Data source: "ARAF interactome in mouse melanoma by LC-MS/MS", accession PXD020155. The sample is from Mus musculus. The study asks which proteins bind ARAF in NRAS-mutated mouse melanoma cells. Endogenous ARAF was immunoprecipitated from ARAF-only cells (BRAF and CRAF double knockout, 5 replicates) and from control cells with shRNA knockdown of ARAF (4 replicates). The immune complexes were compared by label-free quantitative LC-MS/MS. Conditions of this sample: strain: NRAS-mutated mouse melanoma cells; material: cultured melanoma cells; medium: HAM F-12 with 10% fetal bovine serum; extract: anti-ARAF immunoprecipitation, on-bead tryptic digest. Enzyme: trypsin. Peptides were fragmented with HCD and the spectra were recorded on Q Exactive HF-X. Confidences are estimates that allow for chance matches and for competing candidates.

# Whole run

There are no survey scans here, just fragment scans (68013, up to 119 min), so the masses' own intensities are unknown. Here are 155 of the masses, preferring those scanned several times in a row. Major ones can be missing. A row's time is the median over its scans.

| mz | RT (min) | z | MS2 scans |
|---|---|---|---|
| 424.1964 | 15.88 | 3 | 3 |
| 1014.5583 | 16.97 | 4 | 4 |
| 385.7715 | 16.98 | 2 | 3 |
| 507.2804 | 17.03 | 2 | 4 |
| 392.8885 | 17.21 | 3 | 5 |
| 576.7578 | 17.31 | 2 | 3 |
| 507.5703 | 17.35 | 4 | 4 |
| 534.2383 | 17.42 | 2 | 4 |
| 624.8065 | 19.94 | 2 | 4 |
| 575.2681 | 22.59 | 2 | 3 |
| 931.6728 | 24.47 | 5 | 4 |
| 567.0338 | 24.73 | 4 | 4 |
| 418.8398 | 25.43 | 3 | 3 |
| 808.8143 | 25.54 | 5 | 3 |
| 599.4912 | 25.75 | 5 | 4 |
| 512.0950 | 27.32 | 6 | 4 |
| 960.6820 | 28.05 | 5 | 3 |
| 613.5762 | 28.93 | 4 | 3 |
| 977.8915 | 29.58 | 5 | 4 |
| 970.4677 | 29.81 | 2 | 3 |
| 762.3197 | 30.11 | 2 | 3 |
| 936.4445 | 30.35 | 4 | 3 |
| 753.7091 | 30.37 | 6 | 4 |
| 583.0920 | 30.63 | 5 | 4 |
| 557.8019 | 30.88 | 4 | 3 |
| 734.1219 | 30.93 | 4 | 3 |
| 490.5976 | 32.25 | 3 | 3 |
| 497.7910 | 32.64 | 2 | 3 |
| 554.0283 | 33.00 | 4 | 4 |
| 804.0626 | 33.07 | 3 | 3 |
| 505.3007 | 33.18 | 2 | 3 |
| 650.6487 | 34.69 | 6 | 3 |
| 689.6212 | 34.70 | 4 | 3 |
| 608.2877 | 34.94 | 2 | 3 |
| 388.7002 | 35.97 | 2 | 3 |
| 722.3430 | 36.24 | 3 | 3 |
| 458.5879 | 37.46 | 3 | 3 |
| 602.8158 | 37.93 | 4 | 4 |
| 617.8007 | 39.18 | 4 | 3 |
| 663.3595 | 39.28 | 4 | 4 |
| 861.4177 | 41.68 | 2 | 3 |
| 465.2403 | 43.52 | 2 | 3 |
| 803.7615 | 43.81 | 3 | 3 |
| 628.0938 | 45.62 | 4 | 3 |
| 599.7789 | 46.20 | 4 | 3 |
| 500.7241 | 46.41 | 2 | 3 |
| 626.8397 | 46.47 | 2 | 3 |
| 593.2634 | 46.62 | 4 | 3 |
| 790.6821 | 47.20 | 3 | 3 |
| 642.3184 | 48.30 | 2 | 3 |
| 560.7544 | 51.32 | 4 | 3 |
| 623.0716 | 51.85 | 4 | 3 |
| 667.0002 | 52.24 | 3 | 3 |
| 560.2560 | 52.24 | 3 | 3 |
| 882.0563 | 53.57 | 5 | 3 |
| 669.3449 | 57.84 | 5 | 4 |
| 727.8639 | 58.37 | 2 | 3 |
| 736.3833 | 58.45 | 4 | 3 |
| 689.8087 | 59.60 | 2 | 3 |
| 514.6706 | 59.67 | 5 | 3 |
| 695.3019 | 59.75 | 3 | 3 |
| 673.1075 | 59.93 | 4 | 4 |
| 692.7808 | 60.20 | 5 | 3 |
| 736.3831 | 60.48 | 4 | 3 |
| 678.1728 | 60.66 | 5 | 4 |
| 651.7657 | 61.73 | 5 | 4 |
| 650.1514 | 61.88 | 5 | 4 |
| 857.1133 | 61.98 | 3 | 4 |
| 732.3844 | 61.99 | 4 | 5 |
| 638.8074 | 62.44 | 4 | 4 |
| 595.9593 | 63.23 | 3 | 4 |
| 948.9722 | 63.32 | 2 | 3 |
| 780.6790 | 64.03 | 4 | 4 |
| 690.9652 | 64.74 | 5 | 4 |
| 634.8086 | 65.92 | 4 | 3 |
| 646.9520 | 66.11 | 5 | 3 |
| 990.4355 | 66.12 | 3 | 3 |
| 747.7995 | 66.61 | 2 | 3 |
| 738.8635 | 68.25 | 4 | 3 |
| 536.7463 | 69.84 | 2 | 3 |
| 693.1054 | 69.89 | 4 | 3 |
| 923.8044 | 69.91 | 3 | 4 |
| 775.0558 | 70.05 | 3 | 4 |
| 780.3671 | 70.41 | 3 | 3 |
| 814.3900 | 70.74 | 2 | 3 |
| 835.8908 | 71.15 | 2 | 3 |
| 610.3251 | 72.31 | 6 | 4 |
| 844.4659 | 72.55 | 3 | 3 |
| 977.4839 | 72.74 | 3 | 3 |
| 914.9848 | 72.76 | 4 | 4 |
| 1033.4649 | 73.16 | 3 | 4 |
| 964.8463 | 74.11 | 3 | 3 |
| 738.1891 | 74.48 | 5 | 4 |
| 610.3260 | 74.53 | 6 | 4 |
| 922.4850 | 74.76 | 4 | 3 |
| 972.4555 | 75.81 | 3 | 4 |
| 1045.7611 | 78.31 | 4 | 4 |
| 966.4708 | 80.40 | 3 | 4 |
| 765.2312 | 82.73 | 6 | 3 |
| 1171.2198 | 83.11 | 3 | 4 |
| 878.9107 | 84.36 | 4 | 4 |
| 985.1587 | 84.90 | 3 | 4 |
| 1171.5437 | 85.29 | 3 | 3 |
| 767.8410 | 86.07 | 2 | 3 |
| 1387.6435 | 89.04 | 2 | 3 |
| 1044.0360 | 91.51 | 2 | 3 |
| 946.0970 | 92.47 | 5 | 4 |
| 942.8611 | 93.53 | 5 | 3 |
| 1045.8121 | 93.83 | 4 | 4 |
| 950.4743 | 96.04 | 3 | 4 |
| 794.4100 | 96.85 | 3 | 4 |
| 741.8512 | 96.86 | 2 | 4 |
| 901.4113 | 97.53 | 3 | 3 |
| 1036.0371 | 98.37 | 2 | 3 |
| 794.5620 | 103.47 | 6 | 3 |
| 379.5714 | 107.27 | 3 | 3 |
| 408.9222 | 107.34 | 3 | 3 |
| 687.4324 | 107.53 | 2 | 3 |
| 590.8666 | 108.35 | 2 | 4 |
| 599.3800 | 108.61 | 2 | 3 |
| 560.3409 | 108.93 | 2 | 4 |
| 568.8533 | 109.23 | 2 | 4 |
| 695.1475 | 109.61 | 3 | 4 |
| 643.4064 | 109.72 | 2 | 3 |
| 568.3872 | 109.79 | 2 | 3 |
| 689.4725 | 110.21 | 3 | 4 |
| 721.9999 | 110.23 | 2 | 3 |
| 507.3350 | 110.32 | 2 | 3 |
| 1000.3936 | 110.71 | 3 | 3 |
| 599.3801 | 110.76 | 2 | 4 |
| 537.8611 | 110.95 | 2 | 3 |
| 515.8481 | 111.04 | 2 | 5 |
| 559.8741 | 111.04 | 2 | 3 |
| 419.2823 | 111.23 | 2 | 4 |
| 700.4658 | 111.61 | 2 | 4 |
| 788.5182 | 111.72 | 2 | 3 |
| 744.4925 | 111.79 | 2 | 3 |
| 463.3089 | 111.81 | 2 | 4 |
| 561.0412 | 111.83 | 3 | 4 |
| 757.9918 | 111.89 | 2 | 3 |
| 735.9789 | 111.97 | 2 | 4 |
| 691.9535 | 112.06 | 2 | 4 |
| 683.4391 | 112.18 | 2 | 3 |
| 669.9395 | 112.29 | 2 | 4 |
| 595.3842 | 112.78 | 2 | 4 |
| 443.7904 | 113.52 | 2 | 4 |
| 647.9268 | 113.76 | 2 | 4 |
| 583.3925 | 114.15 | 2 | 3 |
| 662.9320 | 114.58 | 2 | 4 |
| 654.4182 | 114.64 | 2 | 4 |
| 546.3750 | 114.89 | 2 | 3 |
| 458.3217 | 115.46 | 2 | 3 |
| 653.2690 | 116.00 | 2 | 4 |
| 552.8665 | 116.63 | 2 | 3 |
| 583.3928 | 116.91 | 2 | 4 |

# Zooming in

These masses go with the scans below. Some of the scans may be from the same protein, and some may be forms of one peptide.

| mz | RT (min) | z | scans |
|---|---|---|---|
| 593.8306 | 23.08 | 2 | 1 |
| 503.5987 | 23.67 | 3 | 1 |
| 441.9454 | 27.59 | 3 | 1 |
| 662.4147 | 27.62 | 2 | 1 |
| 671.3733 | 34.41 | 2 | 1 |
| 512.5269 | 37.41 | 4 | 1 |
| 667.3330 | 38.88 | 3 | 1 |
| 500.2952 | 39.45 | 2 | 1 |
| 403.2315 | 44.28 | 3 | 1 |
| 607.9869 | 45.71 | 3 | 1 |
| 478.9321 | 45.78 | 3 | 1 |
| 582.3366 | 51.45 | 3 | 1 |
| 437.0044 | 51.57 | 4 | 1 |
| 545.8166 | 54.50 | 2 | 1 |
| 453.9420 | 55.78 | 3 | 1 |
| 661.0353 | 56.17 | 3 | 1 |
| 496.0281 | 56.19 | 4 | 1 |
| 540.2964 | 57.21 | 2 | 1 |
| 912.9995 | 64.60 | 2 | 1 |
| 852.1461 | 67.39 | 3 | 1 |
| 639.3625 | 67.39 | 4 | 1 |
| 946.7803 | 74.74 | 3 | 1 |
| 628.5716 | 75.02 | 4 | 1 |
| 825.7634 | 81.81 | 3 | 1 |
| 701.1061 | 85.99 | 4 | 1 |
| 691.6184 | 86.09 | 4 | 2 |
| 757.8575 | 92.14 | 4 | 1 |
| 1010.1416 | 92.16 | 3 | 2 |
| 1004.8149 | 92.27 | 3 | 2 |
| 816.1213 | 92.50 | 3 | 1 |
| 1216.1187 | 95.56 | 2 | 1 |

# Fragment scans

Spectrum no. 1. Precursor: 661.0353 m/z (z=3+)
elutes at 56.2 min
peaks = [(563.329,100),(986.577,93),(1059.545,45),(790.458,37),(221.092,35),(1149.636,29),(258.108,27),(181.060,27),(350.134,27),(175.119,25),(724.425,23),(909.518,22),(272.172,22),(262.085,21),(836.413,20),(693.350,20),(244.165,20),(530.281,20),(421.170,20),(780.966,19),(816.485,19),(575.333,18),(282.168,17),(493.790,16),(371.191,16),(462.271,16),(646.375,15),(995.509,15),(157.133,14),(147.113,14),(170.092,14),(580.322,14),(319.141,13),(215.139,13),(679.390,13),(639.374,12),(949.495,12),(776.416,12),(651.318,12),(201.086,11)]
Matches:
* YGEALGIKYPVQVPYKR (99%)
Fragment annotation: 175.119 -> y1; 563.329 -> y4; 282.168 -> y4^2+; 790.458 -> y6; 986.577 -> y8; 493.790 -> y8^2+; 1149.636 -> y9; 639.374 -> y10^2+; 724.425 -> y12^2+; 780.966 -> y13^2+; 816.485 -> y14^2+; 909.518 -> y16^2+; 221.092 -> b2; 350.134 -> b3; 421.170 -> b4; 995.509 -> b9; 201.086 -> internal EA; 258.108 -> internal GEA; 371.191 -> internal GEAL; 462.271 -> internal GIKY

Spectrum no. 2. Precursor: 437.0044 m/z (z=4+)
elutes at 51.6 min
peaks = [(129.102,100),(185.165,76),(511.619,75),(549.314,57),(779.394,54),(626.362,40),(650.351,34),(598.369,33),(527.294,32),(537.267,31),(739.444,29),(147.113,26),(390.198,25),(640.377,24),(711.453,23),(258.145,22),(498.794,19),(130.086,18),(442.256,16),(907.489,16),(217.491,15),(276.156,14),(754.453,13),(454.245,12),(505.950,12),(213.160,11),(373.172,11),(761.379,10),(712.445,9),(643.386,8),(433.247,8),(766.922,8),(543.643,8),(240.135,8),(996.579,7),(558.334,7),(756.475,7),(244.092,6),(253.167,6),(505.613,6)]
Matches:
* VILREQVKELFNEK (99%)
Fragment annotation: 147.113 -> y1; 276.156 -> y2; 390.198 -> y3; 537.267 -> y4; 650.351 -> y5; 779.394 -> y6; 907.489 -> y7; 454.245 -> y7^2+; 766.922 -> y12^2+; 511.619 -> y12^3+; 549.314 -> y13^3+; 213.160 -> b2; 739.444 -> b6; 129.102 -> y1-H2O; 130.086 -> y1-NH3; 258.145 -> y2-H2O; 373.172 -> y3-NH3; 761.379 -> y6-H2O; 185.165 -> a2; 711.453 -> a6; 244.092 -> internal NE; 527.294 -> internal LREQ

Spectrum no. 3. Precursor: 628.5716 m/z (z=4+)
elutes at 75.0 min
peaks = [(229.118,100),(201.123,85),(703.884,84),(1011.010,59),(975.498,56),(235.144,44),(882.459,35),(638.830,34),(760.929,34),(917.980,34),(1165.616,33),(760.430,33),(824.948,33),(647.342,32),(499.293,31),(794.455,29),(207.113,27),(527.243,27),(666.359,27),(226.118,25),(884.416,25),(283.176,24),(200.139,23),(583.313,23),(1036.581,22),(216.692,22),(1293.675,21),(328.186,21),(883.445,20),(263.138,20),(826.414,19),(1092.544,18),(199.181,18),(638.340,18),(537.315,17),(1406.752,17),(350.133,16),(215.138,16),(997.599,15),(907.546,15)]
Matches:
* VEVYADADEILQEEIKEYKAR (99%)
Fragment annotation: 537.315 -> y4; 666.359 -> y5; 794.455 -> y6; 907.546 -> y7; 1036.581 -> y8; 1165.616 -> y9; 583.313 -> y9^2+; 1293.675 -> y10; 647.342 -> y10^2+; 1406.752 -> y11; 703.884 -> y11^2+; 760.430 -> y12^2+; 824.948 -> y13^2+; 882.459 -> y14^2+; 917.980 -> y15^2+; 975.498 -> y16^2+; 1011.010 -> y17^2+; 1092.544 -> y18^2+; 229.118 -> b2; 328.186 -> b3; 638.340 -> y10-H2O^2+; 638.830 -> y10-NH3^2+; 201.123 -> a2; 200.139 -> internal KA; 235.144 -> internal VY-CO; 263.138 -> internal VY; 350.133 -> internal YAD; 760.929 -> y12^2+ iso1

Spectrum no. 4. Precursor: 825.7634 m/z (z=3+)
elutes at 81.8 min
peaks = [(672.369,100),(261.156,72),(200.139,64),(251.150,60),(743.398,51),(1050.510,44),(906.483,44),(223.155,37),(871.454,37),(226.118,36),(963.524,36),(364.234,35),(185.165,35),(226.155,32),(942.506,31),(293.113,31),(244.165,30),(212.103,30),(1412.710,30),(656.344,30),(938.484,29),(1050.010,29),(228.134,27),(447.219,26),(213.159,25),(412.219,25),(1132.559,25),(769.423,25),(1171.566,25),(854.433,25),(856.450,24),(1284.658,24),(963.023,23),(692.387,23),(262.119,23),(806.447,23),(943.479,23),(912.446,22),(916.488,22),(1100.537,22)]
Matches:
* VLEMETTVEDLQWDIEKLRK (60%)
Fragment annotation: 213.159 -> b2; 200.139 -> y3-NH3^2+; 185.165 -> a2

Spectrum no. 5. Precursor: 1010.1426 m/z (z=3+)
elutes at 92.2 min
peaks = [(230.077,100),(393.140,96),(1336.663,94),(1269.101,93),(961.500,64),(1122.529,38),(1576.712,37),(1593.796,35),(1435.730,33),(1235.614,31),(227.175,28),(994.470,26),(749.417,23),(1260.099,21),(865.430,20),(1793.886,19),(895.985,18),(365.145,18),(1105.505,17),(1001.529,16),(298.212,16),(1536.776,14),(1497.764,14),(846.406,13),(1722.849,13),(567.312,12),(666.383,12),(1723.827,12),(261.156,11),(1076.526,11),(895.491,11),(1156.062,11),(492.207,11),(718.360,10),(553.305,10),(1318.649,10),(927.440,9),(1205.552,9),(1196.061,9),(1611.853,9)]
Matches:
* DNYVPEVSALDQEIIEVDPDTKEMLK, carrying a potassium ion in place of a proton (+37.956 Da) at an undetermined site (40%)
Fragment annotation: 749.417 -> y6; 961.500 -> y8; 1076.526 -> y9; 1156.062 -> y20^2+; 1269.101 -> y22^2+; 1318.649 -> y23^2+; 230.077 -> b2; 393.140 -> b3; 492.207 -> b4; 1260.099 -> y22-H2O^2+; 365.145 -> a3; 227.175 -> internal II

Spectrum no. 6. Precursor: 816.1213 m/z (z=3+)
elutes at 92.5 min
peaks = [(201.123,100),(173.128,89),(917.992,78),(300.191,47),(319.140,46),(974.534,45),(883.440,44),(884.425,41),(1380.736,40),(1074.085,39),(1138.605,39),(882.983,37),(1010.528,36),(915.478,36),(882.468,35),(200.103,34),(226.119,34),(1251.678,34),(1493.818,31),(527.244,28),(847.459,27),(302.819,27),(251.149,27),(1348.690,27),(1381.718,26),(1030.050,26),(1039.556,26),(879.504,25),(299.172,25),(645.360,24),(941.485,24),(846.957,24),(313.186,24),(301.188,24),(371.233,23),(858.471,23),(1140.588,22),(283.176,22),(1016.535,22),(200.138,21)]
Matches:
* SLVAQLAAAQLELQMTALRYQK (99%)
Fragment annotation: 879.504 -> y7; 1010.528 -> y8; 1138.605 -> y9; 1251.678 -> y10; 1380.736 -> y11; 1493.818 -> y12; 846.957 -> y14^2+; 882.468 -> y15^2+; 917.992 -> y16^2+; 974.534 -> y17^2+; 1074.085 -> y19^2+; 201.123 -> b2; 300.191 -> b3; 371.233 -> b4; 1030.050 -> y18-NH3^2+; 173.128 -> a2; 200.103 -> internal AQ; 299.172 -> internal VAQ; 313.186 -> internal AQL; 847.459 -> y14^2+ iso1

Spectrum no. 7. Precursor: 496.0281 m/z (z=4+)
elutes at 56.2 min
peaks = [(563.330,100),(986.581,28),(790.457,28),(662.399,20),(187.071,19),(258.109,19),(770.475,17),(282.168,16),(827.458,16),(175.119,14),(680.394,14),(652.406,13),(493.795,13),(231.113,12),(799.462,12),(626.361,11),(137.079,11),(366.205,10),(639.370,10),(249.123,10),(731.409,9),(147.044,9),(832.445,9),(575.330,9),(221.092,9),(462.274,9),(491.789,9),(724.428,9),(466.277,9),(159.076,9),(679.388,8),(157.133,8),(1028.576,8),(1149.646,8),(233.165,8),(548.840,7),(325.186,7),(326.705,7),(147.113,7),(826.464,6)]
The same neutral mass as scan 1, at another charge and at about the same time. The peaks in common include that scan's y4, y4^2+, y6, y8, y8^2+, y9, y10^2+ and y12^2+.
Matches:
* YGEALGIKYPVQVPYKR (99%)
Fragment annotation: 175.119 -> y1; 466.277 -> y3; 563.330 -> y4; 282.168 -> y4^2+; 662.399 -> y5; 790.457 -> y6; 986.581 -> y8; 493.795 -> y8^2+; 1149.646 -> y9; 575.330 -> y9^2+; 639.370 -> y10^2+; 724.428 -> y12^2+; 221.092 -> b2; 159.076 -> internal GE-CO; 187.071 -> internal GE; 258.109 -> internal GEA; 325.186 -> internal PVQ; 462.274 -> internal GIKY

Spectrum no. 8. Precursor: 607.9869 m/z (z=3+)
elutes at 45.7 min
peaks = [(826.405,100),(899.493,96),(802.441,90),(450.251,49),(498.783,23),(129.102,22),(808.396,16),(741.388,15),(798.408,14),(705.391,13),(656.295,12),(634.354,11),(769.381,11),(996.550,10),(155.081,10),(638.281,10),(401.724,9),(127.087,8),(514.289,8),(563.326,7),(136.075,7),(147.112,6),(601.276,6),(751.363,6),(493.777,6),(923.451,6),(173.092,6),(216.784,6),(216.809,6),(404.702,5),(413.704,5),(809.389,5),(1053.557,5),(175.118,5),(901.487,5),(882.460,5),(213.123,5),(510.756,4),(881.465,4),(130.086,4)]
Matches:
* EREGPSLGPPPAASTLSR (90%)
Fragment annotation: 175.118 -> y1; 634.354 -> y6; 705.391 -> y7; 802.441 -> y8; 401.724 -> y8^2+; 899.493 -> y9; 450.251 -> y9^2+; 996.550 -> y10; 498.783 -> y10^2+; 1053.557 -> y11; 656.295 -> b6; 769.381 -> b7; 826.405 -> b8; 413.704 -> b8^2+; 923.451 -> b9; 510.756 -> b10^2+; 882.460 -> y9-NH3; 638.281 -> b6-H2O; 751.363 -> b7-H2O; 808.396 -> b8-H2O; 809.389 -> b8-NH3; 404.702 -> b8-H2O^2+; 741.388 -> a7; 798.408 -> a8; 127.087 -> internal GP-CO; 155.081 -> internal GP

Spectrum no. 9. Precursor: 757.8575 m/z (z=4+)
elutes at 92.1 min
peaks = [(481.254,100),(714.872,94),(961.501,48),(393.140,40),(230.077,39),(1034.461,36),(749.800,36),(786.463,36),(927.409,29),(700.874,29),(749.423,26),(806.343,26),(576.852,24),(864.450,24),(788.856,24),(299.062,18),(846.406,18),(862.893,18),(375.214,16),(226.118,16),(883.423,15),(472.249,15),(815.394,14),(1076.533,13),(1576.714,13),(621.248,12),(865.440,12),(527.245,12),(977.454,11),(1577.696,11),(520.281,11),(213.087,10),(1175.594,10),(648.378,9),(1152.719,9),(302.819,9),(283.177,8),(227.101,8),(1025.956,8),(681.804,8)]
Matches:
* DNYVPEVSALDQEIIEVDPDTKEMLK with a potassium ion in place of a proton (+37.956 Da) (unlocalised) (40%)
Fragment annotation: 520.281 -> y4; 648.378 -> y5; 749.423 -> y6; 375.214 -> y6^2+; 864.450 -> y7; 961.501 -> y8; 481.254 -> y8^2+; 1076.533 -> y9; 1175.594 -> y10; 846.406 -> y22^3+; 230.077 -> b2; 393.140 -> b3; 472.249 -> y8-H2O^2+; 213.087 -> internal DP; 227.101 -> internal PE

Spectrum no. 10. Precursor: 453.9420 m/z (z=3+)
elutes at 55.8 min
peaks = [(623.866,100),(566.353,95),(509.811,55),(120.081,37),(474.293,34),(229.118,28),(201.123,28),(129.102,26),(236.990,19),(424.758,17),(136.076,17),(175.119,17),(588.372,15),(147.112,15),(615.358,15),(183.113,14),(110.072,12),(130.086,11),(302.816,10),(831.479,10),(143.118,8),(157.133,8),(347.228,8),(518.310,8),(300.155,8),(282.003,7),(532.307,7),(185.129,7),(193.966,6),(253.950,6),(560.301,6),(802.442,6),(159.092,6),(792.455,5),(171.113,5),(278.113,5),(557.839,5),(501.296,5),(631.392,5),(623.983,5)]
Matches:
* LDLAVFKERLR (99%)
Fragment annotation: 175.119 -> y1; 424.758 -> y6^2+; 474.293 -> y7^2+; 509.811 -> y8^2+; 566.353 -> y9^2+; 623.866 -> y10^2+; 229.118 -> b2; 831.479 -> y6-NH3; 501.296 -> y8-NH3^2+; 557.839 -> y9-NH3^2+; 615.358 -> y10-NH3^2+; 201.123 -> a2; 143.118 -> internal AV-CO; 157.133 -> internal LA-CO; 171.113 -> internal AV; 185.129 -> internal LA; 300.155 -> internal DLA; 120.081 -> imm(F)

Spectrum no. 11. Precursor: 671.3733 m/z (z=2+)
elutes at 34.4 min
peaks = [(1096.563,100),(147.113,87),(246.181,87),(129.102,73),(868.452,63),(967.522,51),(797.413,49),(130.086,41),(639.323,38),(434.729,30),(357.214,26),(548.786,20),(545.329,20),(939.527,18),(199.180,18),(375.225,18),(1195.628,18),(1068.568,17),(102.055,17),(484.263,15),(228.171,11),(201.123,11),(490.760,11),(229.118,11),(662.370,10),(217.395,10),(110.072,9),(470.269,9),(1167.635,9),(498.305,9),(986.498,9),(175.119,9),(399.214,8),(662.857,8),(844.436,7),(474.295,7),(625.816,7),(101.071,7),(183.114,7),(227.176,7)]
Matches:
* LIRDSPDAVEVK (99%)
Fragment annotation: 147.113 -> y1; 246.181 -> y2; 375.225 -> y3; 474.295 -> y4; 545.329 -> y5; 844.436 -> y8; 227.176 -> b2; 498.305 -> b4; 797.413 -> b7; 399.214 -> b7^2+; 868.452 -> b8; 434.729 -> b8^2+; 967.522 -> b9; 484.263 -> b9^2+; 1096.563 -> b10; 548.786 -> b10^2+; 1195.628 -> b11; 129.102 -> y1-H2O; 130.086 -> y1-NH3; 228.171 -> y2-H2O; 357.214 -> y3-H2O; 199.180 -> a2; 939.527 -> a9; 1068.568 -> a10; 1167.635 -> a11; 662.370 -> prec-H2O^2+; 662.857 -> prec-NH3^2+; 201.123 -> internal VE-CO; 229.118 -> internal VE; 102.055 -> imm(E)

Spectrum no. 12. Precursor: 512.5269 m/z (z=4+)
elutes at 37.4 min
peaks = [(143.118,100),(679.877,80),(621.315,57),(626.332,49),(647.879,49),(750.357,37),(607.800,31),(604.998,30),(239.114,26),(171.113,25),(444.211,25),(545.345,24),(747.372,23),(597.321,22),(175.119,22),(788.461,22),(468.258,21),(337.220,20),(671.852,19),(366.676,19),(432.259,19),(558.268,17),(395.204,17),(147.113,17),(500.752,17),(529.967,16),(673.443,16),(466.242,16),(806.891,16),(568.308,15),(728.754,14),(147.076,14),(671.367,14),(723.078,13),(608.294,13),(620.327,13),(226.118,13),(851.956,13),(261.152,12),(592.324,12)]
Matches:
* GLSSDTKPM(ox)VNLDKLKER (99%)
Fragment annotation: 175.119 -> y1; 432.259 -> y3; 545.345 -> y4; 673.443 -> y5; 337.220 -> y5^2+; 788.461 -> y6; 679.877 -> y11^2+; 529.967 -> y13^3+; 851.956 -> y14^2+; 568.308 -> y14^3+; 597.321 -> y15^3+; 626.332 -> y16^3+; 171.113 -> b2; 647.879 -> y11-CH4SO^2+; 671.367 -> y11-NH3^2+; 621.315 -> b12-H2O^2+; 143.118 -> a2

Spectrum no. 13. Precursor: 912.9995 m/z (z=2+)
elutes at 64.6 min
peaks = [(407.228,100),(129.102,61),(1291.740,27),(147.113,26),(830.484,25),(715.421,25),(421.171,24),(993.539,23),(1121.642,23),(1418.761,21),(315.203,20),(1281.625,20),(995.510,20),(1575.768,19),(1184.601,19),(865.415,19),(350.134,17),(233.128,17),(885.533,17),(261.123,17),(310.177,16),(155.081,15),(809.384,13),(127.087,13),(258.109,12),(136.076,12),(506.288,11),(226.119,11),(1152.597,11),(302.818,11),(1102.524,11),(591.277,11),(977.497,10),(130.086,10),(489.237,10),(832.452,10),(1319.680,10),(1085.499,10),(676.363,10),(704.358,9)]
Compared with scan 7, this peptide measures about 156.10 Da lighter. Shifted by that mass: that scan's y3 to 310.177 (y2 here), y4 to 407.228 (y3 here), y5 to 506.288 (y4 here), y8 to 830.484 (y7 here), y9 to 993.539 (y8 here).
Matches:
* YGEALGIKYPVQVPYK (99%)
Fragment annotation: 147.113 -> y1; 310.177 -> y2; 407.228 -> y3; 506.288 -> y4; 830.484 -> y7; 993.539 -> y8; 1121.642 -> y9; 1291.740 -> y11; 350.134 -> b3; 421.171 -> b4; 591.277 -> b6; 704.358 -> b7; 832.452 -> b8; 995.510 -> b9; 1319.680 -> b12; 1418.761 -> b13; 129.102 -> y1-H2O; 130.086 -> y1-NH3; 977.497 -> b9-H2O; 676.363 -> a7; 233.128 -> internal YP-CO; 258.109 -> internal GEA; 261.123 -> internal YP; 136.076 -> imm(Y)

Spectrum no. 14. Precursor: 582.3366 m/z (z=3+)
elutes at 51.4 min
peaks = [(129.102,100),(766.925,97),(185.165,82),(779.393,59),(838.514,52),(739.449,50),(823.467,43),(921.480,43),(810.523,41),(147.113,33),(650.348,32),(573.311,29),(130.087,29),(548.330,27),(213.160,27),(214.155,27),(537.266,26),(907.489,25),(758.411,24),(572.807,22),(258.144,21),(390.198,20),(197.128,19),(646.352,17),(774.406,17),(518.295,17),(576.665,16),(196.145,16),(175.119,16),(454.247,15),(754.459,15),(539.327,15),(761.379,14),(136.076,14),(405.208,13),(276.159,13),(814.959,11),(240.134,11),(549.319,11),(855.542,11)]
The same neutral mass as scan 2, in a different charge state and at about the same time. The peaks in common include scan 2's y1, y3, y4, y5, y6, y7, y7^2+ and y12^2+.
Matches:
* VILREQVKELFNEK (99%)
Fragment annotation: 147.113 -> y1; 390.198 -> y3; 537.266 -> y4; 650.348 -> y5; 779.393 -> y6; 907.489 -> y7; 454.247 -> y7^2+; 766.925 -> y12^2+; 823.467 -> y13^2+; 213.160 -> b2; 739.449 -> b6; 838.514 -> b7; 548.330 -> b9^2+; 129.102 -> y1-H2O; 130.087 -> y1-NH3; 258.144 -> y2-H2O; 761.379 -> y6-H2O; 758.411 -> y12-NH3^2+; 814.959 -> y13-NH3^2+; 539.327 -> b9-H2O^2+; 185.165 -> a2; 810.523 -> a7; 576.665 -> prec-NH3^3+
Probable second peptide in the scan: QIFQQLTER [z=2] - 175.119 -> y1; 405.208 -> y3; 518.295 -> y4; 646.352 -> y5; 774.406 -> y6; 921.480 -> y7

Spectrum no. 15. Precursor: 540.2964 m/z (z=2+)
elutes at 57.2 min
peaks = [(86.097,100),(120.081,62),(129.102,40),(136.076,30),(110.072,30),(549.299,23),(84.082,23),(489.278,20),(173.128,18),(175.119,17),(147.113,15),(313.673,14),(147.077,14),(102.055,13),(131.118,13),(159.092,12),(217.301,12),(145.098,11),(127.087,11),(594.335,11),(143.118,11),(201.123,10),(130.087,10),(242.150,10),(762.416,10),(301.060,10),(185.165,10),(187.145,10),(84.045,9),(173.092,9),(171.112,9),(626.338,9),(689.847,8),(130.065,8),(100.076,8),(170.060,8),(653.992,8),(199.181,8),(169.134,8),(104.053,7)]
Matches:
* FGLNVSSISR (90%)
Fragment annotation: 175.119 -> y1; 549.299 -> y5; 762.416 -> y7; 86.097 -> imm(L/I); 120.081 -> imm(F)

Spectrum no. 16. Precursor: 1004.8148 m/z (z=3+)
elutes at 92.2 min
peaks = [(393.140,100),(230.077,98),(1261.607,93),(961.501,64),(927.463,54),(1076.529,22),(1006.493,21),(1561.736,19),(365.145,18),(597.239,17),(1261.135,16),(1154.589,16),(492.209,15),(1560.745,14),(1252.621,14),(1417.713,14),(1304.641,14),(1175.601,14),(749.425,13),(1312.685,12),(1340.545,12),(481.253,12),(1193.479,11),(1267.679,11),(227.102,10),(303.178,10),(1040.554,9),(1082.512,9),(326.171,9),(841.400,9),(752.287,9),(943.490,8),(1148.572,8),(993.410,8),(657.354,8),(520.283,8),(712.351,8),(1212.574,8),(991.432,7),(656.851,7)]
Matches:
* DNYVPEVSALDQEIIEVDPDTKEMLK + a sodium ion in place of a proton (+21.982 Da) (site open) (40%)
Fragment annotation: 520.283 -> y4; 749.425 -> y6; 961.501 -> y8; 481.253 -> y8^2+; 1076.529 -> y9; 1175.601 -> y10; 1304.641 -> y11; 1417.713 -> y12; 1212.574 -> y21^2+; 1261.135 -> y22^2+; 230.077 -> b2; 393.140 -> b3; 492.209 -> b4; 943.490 -> y8-H2O; 1252.621 -> y22-NH3^2+; 365.145 -> a3; 227.102 -> internal PE; 326.171 -> internal VPE

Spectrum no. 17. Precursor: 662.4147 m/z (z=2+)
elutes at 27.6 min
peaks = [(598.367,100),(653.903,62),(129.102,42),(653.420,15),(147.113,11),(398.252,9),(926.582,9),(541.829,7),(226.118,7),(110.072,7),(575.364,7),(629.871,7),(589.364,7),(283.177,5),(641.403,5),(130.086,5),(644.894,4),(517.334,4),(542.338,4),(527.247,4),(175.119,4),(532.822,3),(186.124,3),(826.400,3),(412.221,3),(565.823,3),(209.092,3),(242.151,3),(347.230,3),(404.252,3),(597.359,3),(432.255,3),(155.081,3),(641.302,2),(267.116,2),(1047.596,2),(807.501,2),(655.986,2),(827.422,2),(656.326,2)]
Matches:
* IQRGPVRGISIK (99%)
Fragment annotation: 147.113 -> y1; 347.230 -> y3; 517.334 -> y5; 926.582 -> y9; 242.151 -> b2; 398.252 -> b3; 807.501 -> b7; 404.252 -> b7^2+; 532.822 -> b10^2+; 589.364 -> b11^2+; 129.102 -> y1-H2O; 130.086 -> y1-NH3; 597.359 -> y11-NH3^2+; 653.903 -> prec-NH3^2+

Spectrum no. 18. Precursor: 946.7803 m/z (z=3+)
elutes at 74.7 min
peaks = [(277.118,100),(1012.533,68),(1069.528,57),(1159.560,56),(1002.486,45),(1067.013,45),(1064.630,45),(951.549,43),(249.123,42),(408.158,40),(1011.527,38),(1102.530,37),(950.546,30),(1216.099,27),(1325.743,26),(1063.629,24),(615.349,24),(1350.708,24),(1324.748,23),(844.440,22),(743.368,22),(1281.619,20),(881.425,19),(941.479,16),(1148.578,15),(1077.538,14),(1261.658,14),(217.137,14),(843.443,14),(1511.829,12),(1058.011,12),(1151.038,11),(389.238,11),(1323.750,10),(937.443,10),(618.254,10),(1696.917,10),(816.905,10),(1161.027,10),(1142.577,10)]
Matches:
* FEMLNAELEENQELANSRMAELEK (99%)
Fragment annotation: 389.238 -> y3; 1077.538 -> y9; 1148.578 -> y10; 1261.658 -> y11; 816.905 -> y14^2+; 881.425 -> y15^2+; 1002.486 -> y17^2+; 1067.013 -> y18^2+; 1102.530 -> y19^2+; 1159.560 -> y20^2+; 1216.099 -> y21^2+; 1281.619 -> y22^2+; 277.118 -> b2; 408.158 -> b3; 1161.027 -> b20^2+; 937.443 -> y16-NH3^2+; 1058.011 -> y18-H2O^2+; 1151.038 -> y20-NH3^2+; 618.254 -> b5-NH3; 249.123 -> a2

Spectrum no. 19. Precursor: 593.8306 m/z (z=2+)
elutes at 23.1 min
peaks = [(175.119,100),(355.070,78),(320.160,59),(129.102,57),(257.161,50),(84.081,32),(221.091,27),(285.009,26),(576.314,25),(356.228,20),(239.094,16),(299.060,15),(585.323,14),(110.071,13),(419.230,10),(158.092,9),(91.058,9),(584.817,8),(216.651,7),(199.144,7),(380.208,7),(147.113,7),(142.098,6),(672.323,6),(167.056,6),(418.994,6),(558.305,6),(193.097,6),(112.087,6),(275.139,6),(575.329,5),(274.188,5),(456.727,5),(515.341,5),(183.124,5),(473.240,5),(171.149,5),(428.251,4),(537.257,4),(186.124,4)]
Matches:
* KIADEDALRR (90%)
Fragment annotation: 175.119 -> y1; 515.341 -> y4; 380.208 -> y6^2+; 473.240 -> y8^2+; 428.251 -> b4; 672.323 -> b6; 158.092 -> y1-NH3; 585.323 -> prec-NH3^2+; 84.081 -> imm(K-NH3); 112.087 -> imm(R-NH3)

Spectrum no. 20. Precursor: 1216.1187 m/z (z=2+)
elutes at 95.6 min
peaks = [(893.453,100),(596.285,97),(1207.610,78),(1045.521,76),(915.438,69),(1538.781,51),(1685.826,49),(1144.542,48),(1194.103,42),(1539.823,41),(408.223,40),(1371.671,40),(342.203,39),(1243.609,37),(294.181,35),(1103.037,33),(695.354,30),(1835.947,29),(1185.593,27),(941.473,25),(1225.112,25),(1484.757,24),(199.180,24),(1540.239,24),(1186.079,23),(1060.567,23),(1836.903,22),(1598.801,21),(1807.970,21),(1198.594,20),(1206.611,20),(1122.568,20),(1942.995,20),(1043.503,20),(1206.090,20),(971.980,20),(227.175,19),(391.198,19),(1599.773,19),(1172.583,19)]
Matches: unidentified

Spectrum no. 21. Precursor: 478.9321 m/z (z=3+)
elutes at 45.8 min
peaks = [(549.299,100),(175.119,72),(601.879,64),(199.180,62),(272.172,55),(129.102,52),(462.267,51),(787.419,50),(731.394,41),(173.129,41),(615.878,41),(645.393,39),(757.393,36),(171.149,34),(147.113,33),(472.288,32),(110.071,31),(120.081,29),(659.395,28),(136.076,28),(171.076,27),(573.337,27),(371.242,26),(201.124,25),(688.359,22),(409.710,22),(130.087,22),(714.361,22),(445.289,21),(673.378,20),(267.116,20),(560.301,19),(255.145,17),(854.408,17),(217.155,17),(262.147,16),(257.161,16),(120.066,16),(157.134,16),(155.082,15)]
Matches:
* AQRFGLNVSSISR (99%)
Fragment annotation: 175.119 -> y1; 462.267 -> y4; 549.299 -> y5; 673.378 -> b6; 787.419 -> b7; 120.081 -> imm(F)

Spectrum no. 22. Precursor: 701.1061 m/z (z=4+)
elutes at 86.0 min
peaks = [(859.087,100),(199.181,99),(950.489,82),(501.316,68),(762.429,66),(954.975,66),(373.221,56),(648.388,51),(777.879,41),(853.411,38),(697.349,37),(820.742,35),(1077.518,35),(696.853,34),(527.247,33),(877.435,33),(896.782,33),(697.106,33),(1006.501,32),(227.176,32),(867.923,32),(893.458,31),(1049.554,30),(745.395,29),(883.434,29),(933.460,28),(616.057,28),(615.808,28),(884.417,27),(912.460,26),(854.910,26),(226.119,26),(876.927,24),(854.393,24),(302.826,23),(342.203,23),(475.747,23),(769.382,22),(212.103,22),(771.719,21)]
Matches: no reliable match

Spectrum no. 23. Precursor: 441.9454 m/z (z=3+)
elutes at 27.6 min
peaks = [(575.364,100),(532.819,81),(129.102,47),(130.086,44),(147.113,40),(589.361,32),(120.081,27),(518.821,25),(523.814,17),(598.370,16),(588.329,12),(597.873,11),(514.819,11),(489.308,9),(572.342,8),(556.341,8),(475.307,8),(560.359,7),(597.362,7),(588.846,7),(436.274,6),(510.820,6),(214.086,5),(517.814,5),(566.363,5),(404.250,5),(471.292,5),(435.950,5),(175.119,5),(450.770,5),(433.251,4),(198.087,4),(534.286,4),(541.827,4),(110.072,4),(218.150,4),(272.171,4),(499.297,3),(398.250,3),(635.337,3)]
The same neutral mass as scan 17, at another charge and at about the same time. Recurring here: that scan's b3, b7^2+, b10^2+, b11^2+ and y1.
Matches:
* IQRGPVRGISIK (90%)
Fragment annotation: 147.113 -> y1; 398.250 -> b3; 404.250 -> b7^2+; 489.308 -> b9^2+; 532.819 -> b10^2+; 589.361 -> b11^2+; 129.102 -> y1-H2O; 130.086 -> y1-NH3; 597.362 -> y11-NH3^2+; 523.814 -> b10-H2O^2+; 436.274 -> prec-NH3^3+

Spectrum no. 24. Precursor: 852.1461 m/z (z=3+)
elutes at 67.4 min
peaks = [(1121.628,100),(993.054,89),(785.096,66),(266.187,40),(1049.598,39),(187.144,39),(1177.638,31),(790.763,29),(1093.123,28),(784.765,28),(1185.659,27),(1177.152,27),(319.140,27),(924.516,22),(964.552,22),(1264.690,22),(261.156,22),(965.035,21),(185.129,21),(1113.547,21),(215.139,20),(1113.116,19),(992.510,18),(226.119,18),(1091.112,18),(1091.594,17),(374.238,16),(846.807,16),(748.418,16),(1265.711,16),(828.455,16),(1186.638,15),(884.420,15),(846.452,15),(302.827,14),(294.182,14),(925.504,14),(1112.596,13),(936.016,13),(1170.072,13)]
Matches:
* ALQGSLGGVEKELTLRSQALELNK (90%)
Fragment annotation: 261.156 -> y2; 374.238 -> y3; 936.016 -> y16^2+; 964.552 -> y17^2+; 993.054 -> y18^2+; 1049.598 -> y19^2+; 1093.123 -> y20^2+; 1121.628 -> y21^2+; 1185.659 -> y22^2+; 185.129 -> b2; 1091.112 -> b21^2+; 1112.596 -> y21-H2O^2+; 1113.116 -> y21-NH3^2+; 1177.152 -> y22-NH3^2+; 1264.690 -> b13-H2O; 925.504 -> b18-H2O^2+; 187.144 -> internal LT-CO; 215.139 -> internal LT

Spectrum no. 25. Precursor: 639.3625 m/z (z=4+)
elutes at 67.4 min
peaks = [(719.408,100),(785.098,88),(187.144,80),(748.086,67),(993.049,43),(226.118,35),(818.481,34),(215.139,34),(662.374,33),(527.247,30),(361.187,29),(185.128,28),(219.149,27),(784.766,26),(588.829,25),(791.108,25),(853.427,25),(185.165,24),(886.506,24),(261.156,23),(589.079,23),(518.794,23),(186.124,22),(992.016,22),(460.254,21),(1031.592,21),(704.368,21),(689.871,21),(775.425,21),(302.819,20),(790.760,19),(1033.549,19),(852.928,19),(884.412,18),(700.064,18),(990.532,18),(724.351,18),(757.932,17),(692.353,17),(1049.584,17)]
The same neutral mass as scan 24, in a different charge state and at about the same time. Recurring here: that scan's b2, y2, y18^2+ and y19^2+.
Matches:
* ALQGSLGGVEKELTLRSQALELNK (90%)
Fragment annotation: 261.156 -> y2; 757.932 -> y13^2+; 886.506 -> y15^2+; 993.049 -> y18^2+; 662.374 -> y18^3+; 1049.584 -> y19^2+; 700.064 -> y19^3+; 748.086 -> y21^3+; 790.760 -> y22^3+; 185.128 -> b2

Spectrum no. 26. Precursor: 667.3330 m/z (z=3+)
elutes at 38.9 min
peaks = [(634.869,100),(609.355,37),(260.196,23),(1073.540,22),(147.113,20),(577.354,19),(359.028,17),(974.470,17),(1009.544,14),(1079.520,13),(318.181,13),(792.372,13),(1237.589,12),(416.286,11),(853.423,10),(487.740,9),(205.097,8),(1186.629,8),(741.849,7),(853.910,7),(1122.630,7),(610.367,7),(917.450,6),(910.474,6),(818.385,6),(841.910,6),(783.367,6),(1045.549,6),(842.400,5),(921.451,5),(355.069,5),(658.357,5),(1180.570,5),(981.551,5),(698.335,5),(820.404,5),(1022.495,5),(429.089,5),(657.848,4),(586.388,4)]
Matches:
* FGIVTSSAGTGTTEDTEAKK (99%)
Fragment annotation: 147.113 -> y1; 1022.495 -> y9; 1237.589 -> y12; 698.335 -> y14^2+; 741.849 -> y15^2+; 792.372 -> y16^2+; 841.910 -> y17^2+; 205.097 -> b2; 318.181 -> b3; 820.404 -> b9; 921.451 -> b10; 1079.520 -> b12; 1180.570 -> b13; 783.367 -> y16-H2O^2+
Probable second peptide in the scan: DM(ox)RQTVAVGVIK [z=2] - 260.196 -> y2; 416.286 -> y4; 586.388 -> y6; 818.385 -> b7; 917.450 -> b8; 974.470 -> b9; 1073.540 -> b10; 1186.629 -> b11

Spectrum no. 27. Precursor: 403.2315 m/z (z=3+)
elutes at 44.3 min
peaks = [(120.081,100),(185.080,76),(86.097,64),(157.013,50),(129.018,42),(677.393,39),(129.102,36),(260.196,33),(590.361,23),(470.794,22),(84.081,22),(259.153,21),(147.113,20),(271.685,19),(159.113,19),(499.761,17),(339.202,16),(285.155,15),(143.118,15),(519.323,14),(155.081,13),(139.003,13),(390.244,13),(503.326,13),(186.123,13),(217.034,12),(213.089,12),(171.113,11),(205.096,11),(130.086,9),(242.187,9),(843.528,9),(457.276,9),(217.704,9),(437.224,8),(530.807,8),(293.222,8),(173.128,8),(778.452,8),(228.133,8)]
Matches:
* FGLNVSSISRK (99%)
Fragment annotation: 147.113 -> y1; 390.244 -> y3; 503.326 -> y4; 590.361 -> y5; 677.393 -> y6; 339.202 -> y6^2+; 530.807 -> y10^2+; 205.096 -> b2; 129.102 -> y1-H2O; 130.086 -> y1-NH3; 285.155 -> internal GLN; 84.081 -> imm(K-NH3); 86.097 -> imm(L/I); 120.081 -> imm(F)

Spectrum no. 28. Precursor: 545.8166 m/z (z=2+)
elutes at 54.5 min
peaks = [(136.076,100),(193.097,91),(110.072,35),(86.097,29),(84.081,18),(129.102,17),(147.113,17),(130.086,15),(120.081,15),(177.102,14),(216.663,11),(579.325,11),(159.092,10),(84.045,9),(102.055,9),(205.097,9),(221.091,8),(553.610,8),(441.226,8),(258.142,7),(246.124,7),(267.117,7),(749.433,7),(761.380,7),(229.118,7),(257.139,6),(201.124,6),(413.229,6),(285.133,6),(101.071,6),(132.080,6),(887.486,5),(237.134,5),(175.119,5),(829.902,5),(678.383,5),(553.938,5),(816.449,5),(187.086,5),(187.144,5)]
Matches:
* LDLAVFKER (99%)
Fragment annotation: 175.119 -> y1; 579.325 -> y4; 749.433 -> y6; 229.118 -> b2; 201.124 -> a2; 84.045 -> imm(E-H2O); 84.081 -> imm(K-NH3); 86.097 -> imm(L/I); 102.055 -> imm(E); 120.081 -> imm(F)

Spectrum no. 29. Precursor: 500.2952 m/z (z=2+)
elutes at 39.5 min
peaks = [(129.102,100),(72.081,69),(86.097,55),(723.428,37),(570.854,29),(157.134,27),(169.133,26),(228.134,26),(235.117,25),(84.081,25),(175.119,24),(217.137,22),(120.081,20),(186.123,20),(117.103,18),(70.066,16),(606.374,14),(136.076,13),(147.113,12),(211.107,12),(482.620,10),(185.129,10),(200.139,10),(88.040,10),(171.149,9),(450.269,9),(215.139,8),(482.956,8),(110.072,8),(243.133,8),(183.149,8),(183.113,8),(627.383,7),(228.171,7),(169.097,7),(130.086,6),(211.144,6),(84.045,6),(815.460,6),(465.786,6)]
Matches:
* AITSPLAAGAK (80%)
Fragment annotation: 147.113 -> y1; 627.383 -> y7; 815.460 -> y9; 185.129 -> b2; 129.102 -> y1-H2O; 130.086 -> y1-NH3; 200.139 -> y2-H2O; 157.134 -> a2; 70.066 -> imm(P); 84.081 -> imm(K-NH3); 86.097 -> imm(L/I)

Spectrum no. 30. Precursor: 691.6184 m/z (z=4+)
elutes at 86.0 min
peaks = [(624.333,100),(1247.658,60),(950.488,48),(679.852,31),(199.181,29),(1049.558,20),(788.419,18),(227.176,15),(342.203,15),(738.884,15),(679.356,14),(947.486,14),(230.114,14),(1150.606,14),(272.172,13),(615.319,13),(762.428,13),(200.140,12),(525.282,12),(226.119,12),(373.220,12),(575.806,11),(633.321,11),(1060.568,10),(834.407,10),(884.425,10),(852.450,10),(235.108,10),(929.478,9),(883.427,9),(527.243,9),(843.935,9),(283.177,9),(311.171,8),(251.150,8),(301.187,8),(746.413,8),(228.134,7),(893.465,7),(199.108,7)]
Matches:
* LLDFGSLSNLQVTQPTVGMNFKTPR (99%)
Fragment annotation: 272.172 -> y2; 373.220 -> y3; 762.428 -> y6; 893.465 -> y7; 950.488 -> y8; 1049.558 -> y9; 525.282 -> y9^2+; 1150.606 -> y10; 575.806 -> y10^2+; 1247.658 -> y11; 624.333 -> y11^2+; 738.884 -> y13^2+; 788.419 -> y14^2+; 852.450 -> y15^2+; 227.176 -> b2; 342.203 -> b3; 633.321 -> b6; 746.413 -> b7; 947.486 -> b9; 1060.568 -> b10; 679.356 -> y12-H2O^2+; 679.852 -> y12-NH3^2+; 843.935 -> y15-NH3^2+; 615.319 -> b6-H2O; 929.478 -> b9-H2O; 199.181 -> a2; 199.108 -> internal PT; 200.140 -> internal NL-CO; 226.119 -> internal QP; 228.134 -> internal NL; 230.114 -> internal TQ

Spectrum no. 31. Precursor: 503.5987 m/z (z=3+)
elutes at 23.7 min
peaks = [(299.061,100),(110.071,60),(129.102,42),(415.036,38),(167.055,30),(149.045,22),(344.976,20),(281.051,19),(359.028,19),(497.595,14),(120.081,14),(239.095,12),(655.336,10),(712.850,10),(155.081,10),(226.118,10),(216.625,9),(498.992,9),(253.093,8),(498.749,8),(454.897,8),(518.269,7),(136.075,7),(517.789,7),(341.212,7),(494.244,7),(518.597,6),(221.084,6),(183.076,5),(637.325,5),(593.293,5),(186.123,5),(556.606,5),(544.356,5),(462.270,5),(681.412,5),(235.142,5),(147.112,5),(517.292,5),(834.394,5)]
Matches:
* QAEEQIEHLQRK (90%)
Fragment annotation: 147.112 -> y1; 544.356 -> y4; 681.412 -> y5; 341.212 -> y5^2+; 462.270 -> y7^2+; 655.336 -> y10^2+; 129.102 -> y1-H2O; 517.292 -> y8-H2O^2+; 517.789 -> y8-NH3^2+; 183.076 -> b2-NH3; 497.595 -> prec-H2O^3+; 110.071 -> imm(H)

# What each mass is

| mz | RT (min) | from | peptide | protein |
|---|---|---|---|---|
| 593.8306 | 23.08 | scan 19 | KIADEDALRR | Rnf40 |
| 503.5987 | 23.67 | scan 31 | QAEEQIEHLQRK | Rnf40 |
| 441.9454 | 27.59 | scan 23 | IQRGPVRGISIK | Rps17 |
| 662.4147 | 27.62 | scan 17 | IQRGPVRGISIK | Rps17 |
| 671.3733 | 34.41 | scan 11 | LIRDSPDAVEVK | Gtf2ird1 |
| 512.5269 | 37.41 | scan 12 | GLSSDTKPM(ox)VNLDKLKER | Sarnp |
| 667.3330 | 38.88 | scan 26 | FGIVTSSAGTGTTEDTEAKK | Sarnp |
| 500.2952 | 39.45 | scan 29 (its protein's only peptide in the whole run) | AITSPLAAGAK (uncertain) | Hmgxb4, if the peptide is right (rests on one peptide) |
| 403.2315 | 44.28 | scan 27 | FGLNVSSISRK | Sarnp |
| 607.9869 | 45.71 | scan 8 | EREGPSLGPPPAASTLSR | Rnf40 |
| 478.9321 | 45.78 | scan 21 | AQRFGLNVSSISR | Sarnp |
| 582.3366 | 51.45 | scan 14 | VILREQVKELFNEK | Gtf2ird1 |
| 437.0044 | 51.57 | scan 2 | VILREQVKELFNEK | Gtf2ird1 |
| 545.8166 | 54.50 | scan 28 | LDLAVFKER | Ogdh |
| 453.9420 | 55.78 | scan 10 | LDLAVFKERLR | Ogdh |
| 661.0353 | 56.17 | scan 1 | YGEALGIKYPVQVPYKR | Gtf2ird1 |
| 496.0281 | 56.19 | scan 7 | YGEALGIKYPVQVPYKR | Gtf2ird1 |
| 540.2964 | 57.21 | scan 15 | FGLNVSSISR | Sarnp |
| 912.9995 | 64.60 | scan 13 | YGEALGIKYPVQVPYK | Gtf2ird1 |
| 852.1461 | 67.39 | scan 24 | ALQGSLGGVEKELTLRSQALELNK | Rnf40 |
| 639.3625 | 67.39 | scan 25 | ALQGSLGGVEKELTLRSQALELNK | Rnf40 |
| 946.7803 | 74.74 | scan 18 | FEMLNAELEENQELANSRMAELEK | Rnf40 |
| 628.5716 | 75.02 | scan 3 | VEVYADADEILQEEIKEYKAR | Rnf40 |
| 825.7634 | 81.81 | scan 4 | VLEMETTVEDLQWDIEKLRK (uncertain) | Rnf40, if the peptide is right |
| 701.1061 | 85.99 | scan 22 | unlabelled | - |
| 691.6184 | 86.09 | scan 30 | LLDFGSLSNLQVTQPTVGMNFKTPR | Rps17 |
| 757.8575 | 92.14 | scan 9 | DNYVPEVSALDQEIIEVDPDTKEMLK plus a potassium ion in place of a proton (+37.956 Da), site not determined (only a guess) | Rps17, if the peptide is right |
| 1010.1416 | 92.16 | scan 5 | DNYVPEVSALDQEIIEVDPDTKEMLK + a potassium ion in place of a proton (+37.956 Da) (site open) (only a guess) | Rps17, if the peptide is right |
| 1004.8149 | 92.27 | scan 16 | DNYVPEVSALDQEIIEVDPDTKEMLK, carrying a sodium ion in place of a proton (+21.982 Da) at an undetermined site (only a guess) | Rps17, if the peptide is right |
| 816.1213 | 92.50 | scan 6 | SLVAQLAAAQLELQMTALRYQK | Pdzrn3 |
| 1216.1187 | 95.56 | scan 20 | unlabelled | - |

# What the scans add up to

- Scans 1, 2, 7, 11, 13 and 14: 4 peptides of General transcription factor II-I repeat domain-containing protein 1 (Gtf2ird1, Q9JI57). These scans cover residues 702-718, 812-825 and 842-853 of its 1104 residues.
- Scans 3, 8, 18, 19, 24, 25 and 31: 6 peptides of E3 ubiquitin-protein ligase BRE1B (Rnf40, Q3U319). These scans cover residues 332-355, 616-633, 720-729, 732-743, 837-860 and 925-945 of its 1001 residues. Scan 4 may belong here too.
- Scans 10 and 28: 2 peptides of Isoform 3 of 2-oxoglutarate dehydrogenase complex component E1 (Ogdh, Q60597-3). These scans cover residues 172-182 of its 1038 residues.
- Scans 12, 15, 21, 26 and 27: 5 peptides of SAP domain-containing ribonucleoprotein (Sarnp, Q9D1J3). These scans cover residues 136-167 and 181-200 of its 210 residues.
- Scans 17, 23 and 30: 2 peptides of Small ribosomal subunit protein eS17 (Rps17, P63276). These scans cover residues 61-72 and 108-132 of its 135 residues. Scans 5, 9 and 16 may belong here too.